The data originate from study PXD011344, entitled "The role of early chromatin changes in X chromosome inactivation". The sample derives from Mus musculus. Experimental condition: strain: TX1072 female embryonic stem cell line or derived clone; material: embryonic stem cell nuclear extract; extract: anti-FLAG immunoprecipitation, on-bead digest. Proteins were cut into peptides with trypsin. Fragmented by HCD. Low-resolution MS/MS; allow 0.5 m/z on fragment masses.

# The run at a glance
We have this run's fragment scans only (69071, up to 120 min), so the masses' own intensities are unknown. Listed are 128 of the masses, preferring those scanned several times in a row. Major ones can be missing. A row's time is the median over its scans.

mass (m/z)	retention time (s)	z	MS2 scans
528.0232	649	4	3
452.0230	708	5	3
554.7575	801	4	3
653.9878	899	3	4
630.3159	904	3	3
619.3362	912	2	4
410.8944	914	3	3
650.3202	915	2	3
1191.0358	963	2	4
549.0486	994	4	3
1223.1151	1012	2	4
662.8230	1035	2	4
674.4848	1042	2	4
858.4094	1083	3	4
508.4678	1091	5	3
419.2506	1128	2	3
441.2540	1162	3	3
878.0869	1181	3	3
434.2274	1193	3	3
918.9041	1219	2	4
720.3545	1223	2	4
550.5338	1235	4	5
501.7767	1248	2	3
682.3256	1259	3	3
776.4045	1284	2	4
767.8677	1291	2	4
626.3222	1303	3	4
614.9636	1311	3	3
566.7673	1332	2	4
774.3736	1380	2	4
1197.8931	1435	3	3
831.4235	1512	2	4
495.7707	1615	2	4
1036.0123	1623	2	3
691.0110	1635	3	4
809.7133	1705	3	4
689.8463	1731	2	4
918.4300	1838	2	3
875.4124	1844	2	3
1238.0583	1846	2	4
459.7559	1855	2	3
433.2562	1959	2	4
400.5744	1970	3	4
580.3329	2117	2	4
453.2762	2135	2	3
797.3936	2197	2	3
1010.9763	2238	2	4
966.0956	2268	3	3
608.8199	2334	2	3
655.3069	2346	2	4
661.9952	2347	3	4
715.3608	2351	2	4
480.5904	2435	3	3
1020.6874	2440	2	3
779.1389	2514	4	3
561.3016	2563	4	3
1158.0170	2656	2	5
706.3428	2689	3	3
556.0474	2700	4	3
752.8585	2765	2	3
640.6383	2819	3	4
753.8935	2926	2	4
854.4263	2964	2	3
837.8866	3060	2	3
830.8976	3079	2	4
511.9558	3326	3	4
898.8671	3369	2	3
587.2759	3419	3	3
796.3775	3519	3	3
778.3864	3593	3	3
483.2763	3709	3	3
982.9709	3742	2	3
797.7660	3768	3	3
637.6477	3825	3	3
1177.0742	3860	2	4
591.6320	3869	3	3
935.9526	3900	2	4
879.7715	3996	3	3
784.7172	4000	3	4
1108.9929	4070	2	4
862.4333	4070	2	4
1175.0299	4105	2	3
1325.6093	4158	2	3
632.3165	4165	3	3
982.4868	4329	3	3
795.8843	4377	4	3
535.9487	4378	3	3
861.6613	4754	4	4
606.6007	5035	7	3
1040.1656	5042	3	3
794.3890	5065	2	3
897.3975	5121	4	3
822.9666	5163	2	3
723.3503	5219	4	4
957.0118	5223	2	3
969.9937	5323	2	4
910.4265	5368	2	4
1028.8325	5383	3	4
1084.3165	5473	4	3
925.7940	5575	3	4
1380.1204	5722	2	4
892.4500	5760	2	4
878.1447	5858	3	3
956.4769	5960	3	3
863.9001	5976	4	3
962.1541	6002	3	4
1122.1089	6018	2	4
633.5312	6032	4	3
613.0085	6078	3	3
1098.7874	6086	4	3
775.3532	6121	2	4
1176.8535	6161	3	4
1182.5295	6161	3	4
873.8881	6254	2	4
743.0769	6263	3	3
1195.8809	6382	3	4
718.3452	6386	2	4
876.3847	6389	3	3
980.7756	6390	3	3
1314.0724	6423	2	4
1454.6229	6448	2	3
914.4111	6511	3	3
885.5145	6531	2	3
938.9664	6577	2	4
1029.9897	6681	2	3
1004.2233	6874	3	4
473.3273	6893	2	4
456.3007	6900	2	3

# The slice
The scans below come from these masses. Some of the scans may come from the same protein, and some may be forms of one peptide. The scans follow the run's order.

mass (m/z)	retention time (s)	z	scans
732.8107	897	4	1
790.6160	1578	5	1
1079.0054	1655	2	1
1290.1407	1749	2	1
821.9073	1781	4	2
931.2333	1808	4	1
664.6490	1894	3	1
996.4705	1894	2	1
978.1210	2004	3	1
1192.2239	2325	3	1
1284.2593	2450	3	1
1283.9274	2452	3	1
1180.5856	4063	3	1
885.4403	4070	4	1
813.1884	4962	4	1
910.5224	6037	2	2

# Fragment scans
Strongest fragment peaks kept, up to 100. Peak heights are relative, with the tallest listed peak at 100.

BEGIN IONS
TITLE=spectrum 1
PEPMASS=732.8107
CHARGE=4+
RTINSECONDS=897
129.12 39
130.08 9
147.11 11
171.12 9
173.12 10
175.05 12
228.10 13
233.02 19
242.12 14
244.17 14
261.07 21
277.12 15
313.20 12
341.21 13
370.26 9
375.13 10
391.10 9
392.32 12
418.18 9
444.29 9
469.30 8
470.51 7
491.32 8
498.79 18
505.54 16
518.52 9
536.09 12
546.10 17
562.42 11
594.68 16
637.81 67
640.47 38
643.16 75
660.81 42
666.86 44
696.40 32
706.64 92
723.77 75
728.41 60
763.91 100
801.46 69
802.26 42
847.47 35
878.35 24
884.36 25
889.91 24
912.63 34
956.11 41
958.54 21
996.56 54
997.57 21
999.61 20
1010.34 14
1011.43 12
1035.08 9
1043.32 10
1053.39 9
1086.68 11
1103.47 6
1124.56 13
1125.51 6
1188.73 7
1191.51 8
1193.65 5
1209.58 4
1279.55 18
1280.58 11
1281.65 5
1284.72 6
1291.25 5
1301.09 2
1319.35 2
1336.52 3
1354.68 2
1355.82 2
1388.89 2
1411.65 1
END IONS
Annotated peaks: no ion series assigned
Candidate: unassigned

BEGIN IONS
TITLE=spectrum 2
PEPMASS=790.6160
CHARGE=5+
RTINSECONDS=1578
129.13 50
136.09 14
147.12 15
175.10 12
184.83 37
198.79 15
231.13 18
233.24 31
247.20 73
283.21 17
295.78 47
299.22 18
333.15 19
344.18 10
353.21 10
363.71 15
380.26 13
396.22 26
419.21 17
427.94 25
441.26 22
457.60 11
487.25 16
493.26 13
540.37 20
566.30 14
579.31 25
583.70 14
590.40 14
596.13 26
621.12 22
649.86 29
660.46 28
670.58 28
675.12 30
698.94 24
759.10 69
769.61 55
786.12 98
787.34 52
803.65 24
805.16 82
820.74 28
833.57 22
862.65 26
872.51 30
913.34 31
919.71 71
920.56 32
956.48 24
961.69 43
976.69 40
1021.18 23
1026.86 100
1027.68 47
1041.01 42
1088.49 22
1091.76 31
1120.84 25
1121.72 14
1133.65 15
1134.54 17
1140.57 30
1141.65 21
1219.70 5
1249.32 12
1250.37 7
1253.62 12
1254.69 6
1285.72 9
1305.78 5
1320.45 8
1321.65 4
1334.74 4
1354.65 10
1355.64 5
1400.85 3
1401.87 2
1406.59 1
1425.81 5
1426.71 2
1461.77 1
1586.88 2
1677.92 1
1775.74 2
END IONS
Annotated peaks: 147.12 is y1, 441.26 is y3, 540.37 is y4, 1140.57 is y10, 1253.62 is y11, 1354.65 is y12, 1425.81 is y13, 1677.92 is y15, 1249.32 is y22^2, 1026.86 is y28^3, 1120.84 is y31^3, 299.22 is b3, 396.22 is b4, 198.79 is b4^2, 493.26 is b5, 247.20 is b5^2, 590.40 is b6, 295.78 is b6^2, 344.18 is b7^2, 872.51 is b9, 956.48 is b28^3, 129.13 is y1-H2O, 1088.49 is b21^2 or y30^3, 136.09 is imm Y, 1141.65 is y10+i, 1254.69 is y11+i, 1426.71 is y13+i
Candidate: ARAPPPPGKPAAQNVHSEQKLPHDATLGSQQSLVYMK - 0.99
Protein: Protein cordon-bleu (Cobl, Q5NBX1)

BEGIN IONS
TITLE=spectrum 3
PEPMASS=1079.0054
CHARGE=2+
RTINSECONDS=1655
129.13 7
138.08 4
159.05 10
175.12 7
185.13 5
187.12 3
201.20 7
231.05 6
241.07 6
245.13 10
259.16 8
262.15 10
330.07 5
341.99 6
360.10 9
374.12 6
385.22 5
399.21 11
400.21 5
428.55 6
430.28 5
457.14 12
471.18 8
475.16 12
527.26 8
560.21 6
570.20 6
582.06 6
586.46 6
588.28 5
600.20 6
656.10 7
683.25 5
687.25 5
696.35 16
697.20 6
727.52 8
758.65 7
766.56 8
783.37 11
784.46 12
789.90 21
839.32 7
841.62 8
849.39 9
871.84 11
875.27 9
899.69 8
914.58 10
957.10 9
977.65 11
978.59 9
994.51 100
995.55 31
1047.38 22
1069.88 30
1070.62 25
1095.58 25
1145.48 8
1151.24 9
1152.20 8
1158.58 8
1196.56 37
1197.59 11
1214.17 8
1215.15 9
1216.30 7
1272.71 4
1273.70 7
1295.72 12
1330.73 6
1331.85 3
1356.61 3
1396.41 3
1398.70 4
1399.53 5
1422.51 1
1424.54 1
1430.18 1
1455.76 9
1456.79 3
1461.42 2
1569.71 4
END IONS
Annotated peaks: 175.12 is y1, 262.15 is y2, 399.21 is y3, 696.35 is y6, 783.37 is y7, 994.51 is y9, 1095.58 is y10, 1196.56 is y11, 1295.72 is y12, 1398.70 is y13, 1455.76 is y14, 1569.71 is y15, 159.05 is b2, 360.10 is b5, 475.16 is b6, 588.28 is b7, 245.13 is y2-NH3, 341.99 is b5-H2O, 457.14 is b6-H2O, 570.20 is b7-H2O, 1145.48 is b13-H2O, 1356.61 is b15-H2O, 560.21 is a7, 1069.88 is precursor-H2O^2, 697.20 is y6+i, 995.55 is y9+i, 1197.59 is y11+i, 1456.79 is y14+i
Candidate: SASGGDLNGCVTTPNSPSLHSR - 0.99
Protein: Protein cordon-bleu (Cobl, Q5NBX1)

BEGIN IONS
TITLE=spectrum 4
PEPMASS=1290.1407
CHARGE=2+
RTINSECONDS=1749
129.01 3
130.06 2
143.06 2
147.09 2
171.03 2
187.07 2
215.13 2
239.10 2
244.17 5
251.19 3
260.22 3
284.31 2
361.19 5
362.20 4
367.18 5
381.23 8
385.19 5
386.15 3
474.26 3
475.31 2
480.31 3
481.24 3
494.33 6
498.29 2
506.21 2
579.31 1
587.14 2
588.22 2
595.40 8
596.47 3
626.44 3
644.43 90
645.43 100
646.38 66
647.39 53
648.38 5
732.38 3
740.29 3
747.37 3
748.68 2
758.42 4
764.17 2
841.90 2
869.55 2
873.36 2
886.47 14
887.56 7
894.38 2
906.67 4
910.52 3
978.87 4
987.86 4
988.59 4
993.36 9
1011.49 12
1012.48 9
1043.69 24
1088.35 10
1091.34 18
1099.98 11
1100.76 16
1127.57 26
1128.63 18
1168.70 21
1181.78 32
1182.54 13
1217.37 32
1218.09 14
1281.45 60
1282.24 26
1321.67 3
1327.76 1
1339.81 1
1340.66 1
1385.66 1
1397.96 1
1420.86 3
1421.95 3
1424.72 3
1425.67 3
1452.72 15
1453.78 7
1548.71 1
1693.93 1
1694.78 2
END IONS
Annotated peaks: 147.09 is y1, 381.23 is y3, 494.33 is y4, 595.40 is y5, 732.38 is y6, 886.47 is y8, 1127.57 is y11, 906.67 is y18^2, 1088.35 is y21^2, 1011.49 is b9, 1452.72 is b14, 1043.69 is b21^2, 1099.98 is b22^2, 1181.78 is b23^2, 1217.37 is b24^2, 869.55 is y8-NH3, 474.26 is b5-H2O, 1321.67 is b13-H2O, 740.29 is a7, 1424.72 is a14, 993.36 is b9-H2O or b20^2, 1281.45 is precursor-H2O^2, 596.47 is y5+i, 887.56 is y8+i, 1012.48 is b9+i, 1128.63 is y11+i
Candidate: TSSESIYSRPGSSIPGSPGHTIYAK - 0.99
Protein: Actin-binding LIM protein 1 (Ablim1, Q8K4G5)

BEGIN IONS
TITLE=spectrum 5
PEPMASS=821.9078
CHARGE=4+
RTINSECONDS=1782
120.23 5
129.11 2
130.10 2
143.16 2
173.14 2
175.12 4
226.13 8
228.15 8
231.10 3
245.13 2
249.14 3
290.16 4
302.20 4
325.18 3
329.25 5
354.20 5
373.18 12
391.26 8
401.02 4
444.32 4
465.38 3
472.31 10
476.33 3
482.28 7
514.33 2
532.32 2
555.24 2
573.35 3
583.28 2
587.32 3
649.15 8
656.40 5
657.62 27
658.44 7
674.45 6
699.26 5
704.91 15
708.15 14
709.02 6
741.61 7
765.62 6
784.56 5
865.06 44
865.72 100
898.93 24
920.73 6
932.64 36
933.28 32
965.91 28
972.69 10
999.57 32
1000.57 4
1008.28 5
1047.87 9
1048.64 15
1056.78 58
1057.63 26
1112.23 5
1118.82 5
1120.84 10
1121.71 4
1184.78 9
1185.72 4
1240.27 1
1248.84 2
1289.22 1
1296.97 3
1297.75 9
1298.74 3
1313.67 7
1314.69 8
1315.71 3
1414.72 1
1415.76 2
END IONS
Annotated peaks: 175.12 is y1, 465.38 is y7^2, 865.06 is y14^2, 972.69 is y16^2, 1008.28 is y17^2, 1056.78 is y18^2, 704.91 is y18^3, 1120.84 is y19^2, 1184.78 is y20^2, 898.93 is y23^3, 932.64 is y24^3, 965.91 is y25^3, 143.16 is b2, 290.16 is b3, 391.26 is b4, 373.18 is b4-H2O, 472.31 is b5-H2O, 573.35 is b6-H2O, 1048.64 is b20-H2O^2 or y27^3, 120.23 is imm F
Candidate: AAFTVTTPQQQPASQEYGAHLEEERSRPR - 0.99
Protein: a variant or close relative of Protein cordon-bleu (Cobl, Q5NBX1)

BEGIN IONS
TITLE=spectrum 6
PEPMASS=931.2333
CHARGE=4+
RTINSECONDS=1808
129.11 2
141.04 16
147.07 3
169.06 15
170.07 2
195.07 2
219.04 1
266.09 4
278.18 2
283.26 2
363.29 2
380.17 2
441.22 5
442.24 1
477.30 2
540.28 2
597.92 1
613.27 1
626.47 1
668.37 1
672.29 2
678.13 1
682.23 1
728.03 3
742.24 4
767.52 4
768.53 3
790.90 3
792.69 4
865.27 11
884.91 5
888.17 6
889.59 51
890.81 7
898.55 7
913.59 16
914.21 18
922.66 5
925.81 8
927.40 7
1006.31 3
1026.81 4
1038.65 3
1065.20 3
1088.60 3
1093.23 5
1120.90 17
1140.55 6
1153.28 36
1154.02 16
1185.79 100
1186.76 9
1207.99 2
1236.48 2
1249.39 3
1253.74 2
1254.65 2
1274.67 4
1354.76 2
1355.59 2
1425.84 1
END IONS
Relative to scan 2, the neutral mass is about 227.14 Da lighter. Shared peaks include that scan's y1, y3, y4, y10, y22^2, y28^3 and y31^3. Moved by the same mass: scan 2's b4 to 169.06 (b2 here), b5 to 266.09 (b3 here).
Annotated peaks: 147.07 is y1, 278.18 is y2, 441.22 is y3, 540.28 is y4, 1140.55 is y10, 888.17 is y16^2, 1249.39 is y22^2, 1026.81 is y28^3, 1120.90 is y31^3, 1153.28 is y32^3, 169.06 is b2, 266.09 is b3, 141.04 is a2
Candidate: APPPPGKPAAQNVHSEQKLPHDATLGSQQSLVYMK - 0.99
Protein: Protein cordon-bleu (Cobl, Q5NBX1)

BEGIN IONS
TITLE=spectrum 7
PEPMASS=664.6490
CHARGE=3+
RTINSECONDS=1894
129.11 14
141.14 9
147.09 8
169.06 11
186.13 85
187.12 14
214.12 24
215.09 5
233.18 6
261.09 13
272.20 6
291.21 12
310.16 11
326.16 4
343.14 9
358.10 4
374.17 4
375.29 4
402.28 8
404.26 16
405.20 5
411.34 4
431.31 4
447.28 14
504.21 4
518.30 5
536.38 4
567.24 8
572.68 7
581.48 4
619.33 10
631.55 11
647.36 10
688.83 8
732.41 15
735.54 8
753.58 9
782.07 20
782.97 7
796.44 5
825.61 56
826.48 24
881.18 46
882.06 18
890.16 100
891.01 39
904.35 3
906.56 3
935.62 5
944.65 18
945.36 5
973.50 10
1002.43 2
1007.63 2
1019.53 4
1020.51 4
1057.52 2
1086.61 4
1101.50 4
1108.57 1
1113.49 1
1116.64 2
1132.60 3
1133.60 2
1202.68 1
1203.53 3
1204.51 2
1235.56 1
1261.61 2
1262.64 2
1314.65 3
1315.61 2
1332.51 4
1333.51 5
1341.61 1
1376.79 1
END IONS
Annotated peaks: 147.09 is y1, 310.16 is y2, 447.28 is y3, 1019.53 is y8, 1132.60 is y9, 1261.61 is y10, 631.55 is y10^2, 688.83 is y11^2, 753.58 is y12^2, 782.07 is y13^2, 825.61 is y14^2, 890.16 is y15^2, 214.12 is b2, 343.14 is b3, 973.50 is b9, 581.48 is b11^2, 129.11 is y1-H2O, 881.18 is y15-H2O^2, 326.16 is b3-NH3, 1057.52 is b10-NH3, 186.13 is a2, 1133.60 is y9+i, 1262.64 is y10+i
Candidate: NVESGEDELTSRLDHYK - 0.99
Protein: Serine/threonine-protein phosphatase PGAM5, mitochondrial (Pgam5, Q8BX10)

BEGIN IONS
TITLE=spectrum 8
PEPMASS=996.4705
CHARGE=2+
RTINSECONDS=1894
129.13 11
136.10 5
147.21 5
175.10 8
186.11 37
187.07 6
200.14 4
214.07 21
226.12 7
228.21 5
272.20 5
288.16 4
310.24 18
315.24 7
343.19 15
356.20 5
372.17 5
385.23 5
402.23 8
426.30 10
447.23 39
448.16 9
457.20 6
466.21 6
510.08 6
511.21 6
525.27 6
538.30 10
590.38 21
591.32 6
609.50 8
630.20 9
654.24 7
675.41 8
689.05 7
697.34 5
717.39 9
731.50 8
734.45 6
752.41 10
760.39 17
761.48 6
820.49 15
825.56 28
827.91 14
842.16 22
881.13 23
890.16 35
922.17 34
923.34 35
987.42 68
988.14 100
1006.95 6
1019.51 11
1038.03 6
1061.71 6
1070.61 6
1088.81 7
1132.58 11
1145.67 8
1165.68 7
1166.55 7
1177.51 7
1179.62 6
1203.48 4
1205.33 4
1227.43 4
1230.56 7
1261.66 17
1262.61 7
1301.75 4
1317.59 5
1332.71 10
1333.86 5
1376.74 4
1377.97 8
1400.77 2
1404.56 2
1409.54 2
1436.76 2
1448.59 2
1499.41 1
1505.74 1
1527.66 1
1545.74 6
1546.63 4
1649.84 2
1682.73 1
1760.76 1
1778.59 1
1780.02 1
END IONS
The same neutral mass as scan 7, at another charge and at about the same time. The peaks in common include that scan's y2, y3, y8, y9, y10, y11^2, y14^2 and y15^2.
Annotated peaks: 147.21 is y1, 310.24 is y2, 447.23 is y3, 675.41 is y5, 1019.51 is y8, 1132.58 is y9, 1261.66 is y10, 1376.74 is y11, 689.05 is y11^2, 1505.74 is y12, 825.56 is y14^2, 890.16 is y15^2, 214.07 is b2, 343.19 is b3, 1317.59 is b12, 1682.73 is b15, 923.34 is b16^2, 129.13 is y1-H2O, 1760.76 is y15-H2O, 881.13 is y15-H2O^2, 1527.66 is b14-H2O, 186.11 is a2, 315.24 is a3, 402.23 is a4, 987.42 is precursor-H2O^2, 136.10 is imm Y, 448.16 is y3+i, 1262.61 is y10+i
Candidate: NVESGEDELTSRLDHYK - 0.99
Protein: Serine/threonine-protein phosphatase PGAM5, mitochondrial (Pgam5, Q8BX10)

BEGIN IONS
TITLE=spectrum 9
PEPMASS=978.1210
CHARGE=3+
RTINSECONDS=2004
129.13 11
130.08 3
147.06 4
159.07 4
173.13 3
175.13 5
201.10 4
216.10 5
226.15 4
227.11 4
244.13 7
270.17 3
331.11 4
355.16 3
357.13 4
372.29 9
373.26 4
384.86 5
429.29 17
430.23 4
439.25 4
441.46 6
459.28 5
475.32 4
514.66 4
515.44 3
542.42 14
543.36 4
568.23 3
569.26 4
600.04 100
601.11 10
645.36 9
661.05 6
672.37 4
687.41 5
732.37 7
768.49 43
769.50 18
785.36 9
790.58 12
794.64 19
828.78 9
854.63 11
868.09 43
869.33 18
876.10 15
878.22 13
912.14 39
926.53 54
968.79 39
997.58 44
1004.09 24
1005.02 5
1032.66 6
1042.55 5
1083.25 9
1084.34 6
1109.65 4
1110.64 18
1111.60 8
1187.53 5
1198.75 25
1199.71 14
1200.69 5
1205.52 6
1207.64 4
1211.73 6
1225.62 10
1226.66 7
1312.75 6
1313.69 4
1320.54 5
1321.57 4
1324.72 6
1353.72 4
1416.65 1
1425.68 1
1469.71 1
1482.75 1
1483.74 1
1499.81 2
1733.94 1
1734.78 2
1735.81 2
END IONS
Annotated peaks: 147.06 is y1, 372.29 is y3, 429.29 is y4, 542.42 is y5, 768.49 is y7, 384.86 is y7^2, 926.53 is y9, 997.58 is y10, 1110.64 is y11, 1225.62 is y12, 1353.72 is y13, 868.09 is y24^3, 216.10 is b2, 331.11 is b3, 459.28 is b4, 645.36 is b5, 732.37 is b6, 1205.52 is b10, 1320.54 is b11, 661.05 is b11^2, 790.58 is b14^2, 912.14 is b16^2, 968.79 is b17^2, 1004.09 is b18^2, 1032.66 is b19^2, 1083.25 is b20^2, 129.13 is y1-H2O, 355.16 is y3-NH3, 1207.64 is y12-H2O, 854.63 is b15^2 or b24^3, 159.07 is imm W, 430.23 is y4+i, 543.36 is y5+i, 769.50 is y7+i, 1111.60 is y11+i, 1226.66 is y12+i, 1321.57 is b11+i
Candidate: SKDKWSTDQEDGSDQDLAGTPELGPQK - 0.98
Protein: Protein cordon-bleu (Cobl, Q5NBX1)

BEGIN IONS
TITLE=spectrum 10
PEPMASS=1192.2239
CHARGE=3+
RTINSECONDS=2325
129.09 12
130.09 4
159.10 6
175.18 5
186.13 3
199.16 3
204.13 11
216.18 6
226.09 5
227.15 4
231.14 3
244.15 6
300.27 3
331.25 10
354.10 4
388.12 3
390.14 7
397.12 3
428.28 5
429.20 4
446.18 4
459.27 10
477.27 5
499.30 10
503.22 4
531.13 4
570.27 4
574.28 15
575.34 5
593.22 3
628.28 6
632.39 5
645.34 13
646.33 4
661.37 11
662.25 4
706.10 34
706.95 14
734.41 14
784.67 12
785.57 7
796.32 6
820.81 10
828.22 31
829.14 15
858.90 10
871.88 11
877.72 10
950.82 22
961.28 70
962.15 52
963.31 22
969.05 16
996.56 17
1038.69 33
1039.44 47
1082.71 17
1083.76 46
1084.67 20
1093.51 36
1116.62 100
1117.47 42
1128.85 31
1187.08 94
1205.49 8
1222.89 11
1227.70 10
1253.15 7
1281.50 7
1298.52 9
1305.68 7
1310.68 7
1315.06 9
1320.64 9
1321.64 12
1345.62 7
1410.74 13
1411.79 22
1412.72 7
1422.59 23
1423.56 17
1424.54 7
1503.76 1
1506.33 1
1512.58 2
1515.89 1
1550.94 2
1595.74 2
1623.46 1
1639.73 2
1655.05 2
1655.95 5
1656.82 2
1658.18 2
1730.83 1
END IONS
Compared with scan 9, the neutral mass is about 642.31 Da heavier. Recurring here: that scan's b2, b3, b5, b10 and b11. Moved by the same mass, divided by the ion's charge: scan 9's y7 to 1410.74 (y13 here), y7^2 to 706.10 (y13^2 here), y10 to 1639.73 (y16 here).
Annotated peaks: 204.13 is y2, 390.14 is y3, 477.27 is y4, 574.28 is y5, 661.37 is y6, 1410.74 is y13, 706.10 is y13^2, 1639.73 is y16, 820.81 is y16^2, 1422.59 is y27^2, 1039.44 is y29^3, 216.18 is b2, 331.25 is b3, 645.34 is b5, 1205.49 is b10, 1320.64 is b11, 129.09 is y1-H2O, 186.13 is y2-H2O, 996.56 is y9-H2O, 199.16 is b2-NH3, 628.28 is b5-NH3, 1187.08 is b22-H2O^2, 159.10 is imm W, 575.34 is y5+i, 646.33 is b5+i, 662.25 is y6+i
Candidate: SKDKWSTDQEDGSDQDLAGTPELGPQKSPSWGK - 0.99
Protein: Protein cordon-bleu (Cobl, Q5NBX1)

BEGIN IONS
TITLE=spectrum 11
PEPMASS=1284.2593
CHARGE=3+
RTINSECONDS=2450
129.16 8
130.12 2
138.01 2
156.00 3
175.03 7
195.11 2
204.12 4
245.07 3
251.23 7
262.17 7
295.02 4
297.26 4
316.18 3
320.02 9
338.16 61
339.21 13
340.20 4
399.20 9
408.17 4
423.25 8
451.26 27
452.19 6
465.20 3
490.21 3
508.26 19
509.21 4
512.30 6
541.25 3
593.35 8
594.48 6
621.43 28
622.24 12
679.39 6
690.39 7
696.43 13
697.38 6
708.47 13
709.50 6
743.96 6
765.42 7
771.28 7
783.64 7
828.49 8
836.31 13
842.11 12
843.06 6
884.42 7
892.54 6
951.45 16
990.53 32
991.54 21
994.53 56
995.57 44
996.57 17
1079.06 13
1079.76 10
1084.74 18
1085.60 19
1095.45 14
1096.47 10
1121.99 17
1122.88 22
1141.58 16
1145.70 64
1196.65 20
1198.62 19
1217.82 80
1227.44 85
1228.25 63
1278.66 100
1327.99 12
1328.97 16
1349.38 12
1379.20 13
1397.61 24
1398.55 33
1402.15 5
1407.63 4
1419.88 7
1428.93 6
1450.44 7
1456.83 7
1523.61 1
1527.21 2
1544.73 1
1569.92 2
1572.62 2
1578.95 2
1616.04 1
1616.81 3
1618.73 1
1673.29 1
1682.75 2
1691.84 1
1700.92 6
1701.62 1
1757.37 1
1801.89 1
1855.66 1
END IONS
Annotated peaks: no ion series assigned
Candidate: none found

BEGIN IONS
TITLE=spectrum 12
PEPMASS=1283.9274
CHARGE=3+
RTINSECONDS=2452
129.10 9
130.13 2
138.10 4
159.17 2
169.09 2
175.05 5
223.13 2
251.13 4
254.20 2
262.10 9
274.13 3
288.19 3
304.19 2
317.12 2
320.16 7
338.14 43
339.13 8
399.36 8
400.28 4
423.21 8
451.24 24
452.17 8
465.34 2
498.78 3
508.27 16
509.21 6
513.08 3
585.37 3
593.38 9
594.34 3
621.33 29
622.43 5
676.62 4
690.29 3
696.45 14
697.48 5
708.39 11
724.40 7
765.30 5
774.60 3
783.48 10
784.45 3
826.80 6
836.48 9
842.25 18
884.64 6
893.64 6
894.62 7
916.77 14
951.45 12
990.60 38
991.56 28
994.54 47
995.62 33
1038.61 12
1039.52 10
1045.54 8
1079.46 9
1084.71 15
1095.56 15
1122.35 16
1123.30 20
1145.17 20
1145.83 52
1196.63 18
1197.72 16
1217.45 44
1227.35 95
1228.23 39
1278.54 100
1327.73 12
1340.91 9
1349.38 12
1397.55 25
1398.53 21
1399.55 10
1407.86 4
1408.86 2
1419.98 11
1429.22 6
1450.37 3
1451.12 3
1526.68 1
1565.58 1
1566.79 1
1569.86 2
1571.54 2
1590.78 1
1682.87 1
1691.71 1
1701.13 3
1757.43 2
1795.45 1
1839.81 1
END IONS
Against scan 3, this peptide measures about 1692.76 Da heavier. Shared peaks include that scan's y1, y2, y3, y6, y9, y10 and y11.
Annotated peaks: 175.05 is y1, 262.10 is y2, 399.36 is y3, 696.45 is y6, 994.54 is y9, 1095.56 is y10, 1196.63 is y11, 1682.87 is y16, 842.25 is y16^2, 1079.46 is y22^2, 1227.35 is y25^2, 1349.38 is y27^2, 1450.37 is y29^2, 338.14 is b3, 451.24 is b4, 508.27 is b5, 621.33 is b6, 708.39 is b7, 765.30 is b8, 836.48 is b9, 951.45 is b10, 1038.61 is b11, 1397.55 is b14, 1565.58 is b16, 1327.73 is b28^2, 320.16 is b3-H2O, 423.21 is a4, 593.38 is a6, 783.48 is y7 or b16^2, 1084.71 is b23^2 or b34^3, 1217.45 is y37^3 or b26-H2O^2, 1419.98 is b30-H2O^2 or b30-NH3^2, 452.17 is b4+i, 509.21 is b5+i, 622.43 is b6+i, 697.48 is y6+i, 995.62 is y9+i, 1197.72 is y11+i, 1398.53 is b14+i
Candidate: AEHLGLSGADSDEDPAKSASGGDLNGCVTTPNSPSLHSR - 0.99
Protein: Protein cordon-bleu (Cobl, Q5NBX1)

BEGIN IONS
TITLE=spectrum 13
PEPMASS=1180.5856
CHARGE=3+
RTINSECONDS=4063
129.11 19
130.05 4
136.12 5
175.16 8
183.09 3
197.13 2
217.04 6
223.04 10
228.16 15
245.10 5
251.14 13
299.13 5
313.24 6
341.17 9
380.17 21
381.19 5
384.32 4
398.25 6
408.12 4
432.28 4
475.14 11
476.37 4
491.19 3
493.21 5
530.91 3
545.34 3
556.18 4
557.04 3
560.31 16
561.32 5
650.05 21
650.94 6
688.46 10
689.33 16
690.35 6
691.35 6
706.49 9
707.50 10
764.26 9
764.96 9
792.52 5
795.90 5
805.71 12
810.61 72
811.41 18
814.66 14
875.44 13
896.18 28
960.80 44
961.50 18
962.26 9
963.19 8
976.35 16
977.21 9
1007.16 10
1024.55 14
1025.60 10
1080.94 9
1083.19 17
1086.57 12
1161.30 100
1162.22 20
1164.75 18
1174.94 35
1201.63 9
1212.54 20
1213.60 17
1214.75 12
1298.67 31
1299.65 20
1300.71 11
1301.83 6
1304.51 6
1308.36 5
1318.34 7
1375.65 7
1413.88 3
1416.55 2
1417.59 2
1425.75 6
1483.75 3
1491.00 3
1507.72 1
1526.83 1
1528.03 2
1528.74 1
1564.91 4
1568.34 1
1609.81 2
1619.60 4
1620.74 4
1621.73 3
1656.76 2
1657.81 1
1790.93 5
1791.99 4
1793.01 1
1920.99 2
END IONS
Annotated peaks: 175.16 is y1, 432.28 is y3, 560.31 is y4, 1024.55 is y8, 556.18 is y9^2, 1212.54 is y10, 1375.65 is y11, 688.46 is y11^2, 1619.60 is y13, 1007.16 is y16^2, 1080.94 is y26^3, 228.16 is b2, 299.13 is b3, 1413.88 is b12, 707.50 is b12^2, 1526.83 is b13, 764.26 is b13^2, 814.66 is b14^2, 1790.93 is b15, 896.18 is b15^2, 960.80 is b16^2, 805.71 is b14-H2O^2, 384.32 is a4, 136.12 is imm Y, 561.32 is y4+i, 1025.60 is y8+i, 1213.60 is y10+i, 1791.99 is b15+i
Candidate: VKAIYDIERPDLITYEPFYTSGYEDKQER picked at isotope +1 - 0.55
Protein: Actin-binding LIM protein 1 (Ablim1, Q8K4G5), if the peptide is right

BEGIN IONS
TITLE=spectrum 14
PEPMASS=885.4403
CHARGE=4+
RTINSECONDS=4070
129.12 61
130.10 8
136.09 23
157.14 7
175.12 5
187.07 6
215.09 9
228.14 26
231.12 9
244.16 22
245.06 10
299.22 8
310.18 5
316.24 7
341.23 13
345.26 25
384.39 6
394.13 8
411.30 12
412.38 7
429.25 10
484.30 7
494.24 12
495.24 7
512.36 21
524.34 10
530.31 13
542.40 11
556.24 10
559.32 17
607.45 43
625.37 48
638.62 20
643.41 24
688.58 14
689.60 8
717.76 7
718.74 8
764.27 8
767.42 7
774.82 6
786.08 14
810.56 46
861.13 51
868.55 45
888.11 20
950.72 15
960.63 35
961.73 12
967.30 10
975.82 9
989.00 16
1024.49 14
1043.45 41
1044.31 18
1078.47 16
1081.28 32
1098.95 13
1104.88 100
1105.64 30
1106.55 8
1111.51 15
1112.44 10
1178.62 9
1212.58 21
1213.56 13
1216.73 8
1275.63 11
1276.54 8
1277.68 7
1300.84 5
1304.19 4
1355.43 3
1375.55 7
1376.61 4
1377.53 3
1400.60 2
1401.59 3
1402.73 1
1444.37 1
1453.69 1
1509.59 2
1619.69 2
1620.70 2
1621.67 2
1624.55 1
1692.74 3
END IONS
Annotated peaks: 175.12 is y1, 967.30 is y7, 484.30 is y7^2, 1024.49 is y8, 1111.51 is y9, 556.24 is y9^2, 1212.58 is y10, 1375.55 is y11, 688.58 is y11^2, 1619.69 is y13, 1304.19 is y21^2, 950.72 is y23^3, 989.00 is y24^3, 1043.45 is y25^3, 1081.28 is y26^3, 1104.88 is y27^3, 228.14 is b2, 299.22 is b3, 1300.84 is b11, 764.27 is b13^2, 960.63 is b16^2, 157.14 is y1-H2O, 542.40 is y4-H2O, 384.39 is a4, 810.56 is y13^2 or b20^3, 136.09 is imm Y, 1112.44 is y9+i, 1213.56 is y10+i, 1376.61 is y11+i, 1620.70 is y13+i
Candidate: VKAIYDIERPDLITYEPFYTSGYEDKQER - 0.99
Protein: Actin-binding LIM protein 1 (Ablim1, Q8K4G5)

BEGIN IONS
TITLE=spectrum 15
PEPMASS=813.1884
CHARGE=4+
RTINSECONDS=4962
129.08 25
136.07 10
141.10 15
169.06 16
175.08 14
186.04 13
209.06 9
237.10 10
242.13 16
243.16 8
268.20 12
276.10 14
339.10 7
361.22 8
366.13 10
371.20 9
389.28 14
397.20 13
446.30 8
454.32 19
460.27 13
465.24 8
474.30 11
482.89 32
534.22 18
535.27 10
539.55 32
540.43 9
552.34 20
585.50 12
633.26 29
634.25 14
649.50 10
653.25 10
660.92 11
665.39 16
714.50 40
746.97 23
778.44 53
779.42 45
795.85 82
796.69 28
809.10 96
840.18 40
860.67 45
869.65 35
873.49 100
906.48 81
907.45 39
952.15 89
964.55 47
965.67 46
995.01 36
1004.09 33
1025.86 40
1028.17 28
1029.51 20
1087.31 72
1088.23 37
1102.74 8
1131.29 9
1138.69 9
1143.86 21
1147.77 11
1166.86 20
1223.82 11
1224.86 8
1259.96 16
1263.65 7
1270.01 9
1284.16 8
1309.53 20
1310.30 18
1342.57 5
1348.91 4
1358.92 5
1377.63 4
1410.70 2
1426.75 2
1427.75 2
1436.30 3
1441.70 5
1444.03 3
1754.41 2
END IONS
Annotated peaks: 175.08 is y1, 389.28 is y3, 552.34 is y4, 665.39 is y5, 454.32 is y7^2, 964.55 is y8, 482.89 is y8^2, 539.55 is y9^2, 660.92 is y11^2, 1102.74 is y19^2, 1131.29 is y20^2, 1166.86 is y21^2, 778.44 is y21^3, 1259.96 is y23^2, 840.18 is y23^3, 1309.53 is y24^2, 873.49 is y24^3, 1358.92 is y25^2, 906.48 is y25^3, 952.15 is y26^3, 995.01 is y27^3, 1028.17 is y28^3, 169.06 is b2, 268.20 is b3, 397.20 is b4, 534.22 is b5, 633.26 is b6, 1377.63 is b14, 860.67 is b17^2, 1029.51 is b20^2, 1087.31 is b21^2, 1143.86 is b22^2, 1025.86 is b29^3, 371.20 is y3-H2O, 1284.16 is b25-H2O^2, 141.10 is a2, 136.07 is imm Y, 634.25 is b6+i
Candidate: APVEHVVADAGAFLRDAPLQDIGKNIYTIR - 0.99
Protein: RNA-binding protein NOB1 (Nob1, Q8BW10)

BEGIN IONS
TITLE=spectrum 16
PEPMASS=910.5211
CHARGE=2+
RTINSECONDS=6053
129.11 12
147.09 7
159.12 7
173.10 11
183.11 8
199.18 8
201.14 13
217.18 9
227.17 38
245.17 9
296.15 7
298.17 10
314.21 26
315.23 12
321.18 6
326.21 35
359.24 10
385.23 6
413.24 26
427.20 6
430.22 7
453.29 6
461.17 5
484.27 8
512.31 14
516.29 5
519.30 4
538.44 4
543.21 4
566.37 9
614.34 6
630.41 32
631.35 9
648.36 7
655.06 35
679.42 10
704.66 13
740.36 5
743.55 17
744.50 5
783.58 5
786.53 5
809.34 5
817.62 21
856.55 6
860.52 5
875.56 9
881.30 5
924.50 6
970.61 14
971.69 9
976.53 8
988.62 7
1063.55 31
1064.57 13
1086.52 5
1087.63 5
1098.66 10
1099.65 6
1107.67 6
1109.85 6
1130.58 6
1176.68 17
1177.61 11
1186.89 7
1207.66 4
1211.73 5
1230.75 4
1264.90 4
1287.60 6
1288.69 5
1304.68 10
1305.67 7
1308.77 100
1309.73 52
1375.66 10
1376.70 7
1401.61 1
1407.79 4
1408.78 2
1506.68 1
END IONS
Annotated peaks: 147.09 is y1, 321.18 is y3, 630.41 is y6, 743.55 is y7, 856.55 is y8, 970.61 is y9, 1098.66 is y10, 1211.73 is y11, 1308.77 is y12, 655.06 is y12^2, 1407.79 is y13, 704.66 is y13^2, 817.62 is y15^2, 413.24 is b4, 512.31 is b5, 129.11 is y1-H2O, 201.14 is y2-NH3, 516.29 is y5-NH3, 159.12 is a2, 385.23 is a4, 484.27 is a5, 631.35 is y6+i, 744.50 is y7+i, 971.69 is y9+i, 1099.65 is y10+i, 1309.73 is y12+i, 1408.78 is y13+i
Candidate: VSPEVPLQNILPVICAK - 0.99
Protein: Protein cordon-bleu (Cobl, Q5NBX1)

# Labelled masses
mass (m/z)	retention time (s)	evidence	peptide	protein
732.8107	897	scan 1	unknown	-
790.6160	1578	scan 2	ARAPPPPGKPAAQNVHSEQKLPHDATLGSQQSLVYMK	Cobl
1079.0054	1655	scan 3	SASGGDLNGCVTTPNSPSLHSR	Cobl
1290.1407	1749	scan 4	TSSESIYSRPGSSIPGSPGHTIYAK	Ablim1
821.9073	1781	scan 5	AAFTVTTPQQQPASQEYGAHLEEERSRPR	a variant or close relative of Cobl
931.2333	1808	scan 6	APPPPGKPAAQNVHSEQKLPHDATLGSQQSLVYMK	Cobl
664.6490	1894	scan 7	NVESGEDELTSRLDHYK	Pgam5
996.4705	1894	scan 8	NVESGEDELTSRLDHYK	Pgam5
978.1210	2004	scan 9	SKDKWSTDQEDGSDQDLAGTPELGPQK	Cobl
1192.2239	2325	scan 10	SKDKWSTDQEDGSDQDLAGTPELGPQKSPSWGK	Cobl
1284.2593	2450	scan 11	unknown	-
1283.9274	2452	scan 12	AEHLGLSGADSDEDPAKSASGGDLNGCVTTPNSPSLHSR	Cobl
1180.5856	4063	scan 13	VKAIYDIERPDLITYEPFYTSGYEDKQER picked at isotope +1 (uncertain)	Ablim1, if the peptide is right
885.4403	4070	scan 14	VKAIYDIERPDLITYEPFYTSGYEDKQER	Ablim1
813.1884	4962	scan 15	APVEHVVADAGAFLRDAPLQDIGKNIYTIR	Nob1
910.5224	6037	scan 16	VSPEVPLQNILPVICAK	Cobl

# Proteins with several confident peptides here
- Scans 2, 3, 5, 6, 9, 10, 12 and 16: 8 peptides of Protein cordon-bleu (Cobl, Q5NBX1) or of its close relatives.
- Scans 4 and 14: 2 peptides of Actin-binding LIM protein 1 (Ablim1, Q8K4G5). These scans cover residues 395-419 and 436-464 of its 861 residues. Scan 13 may belong here too.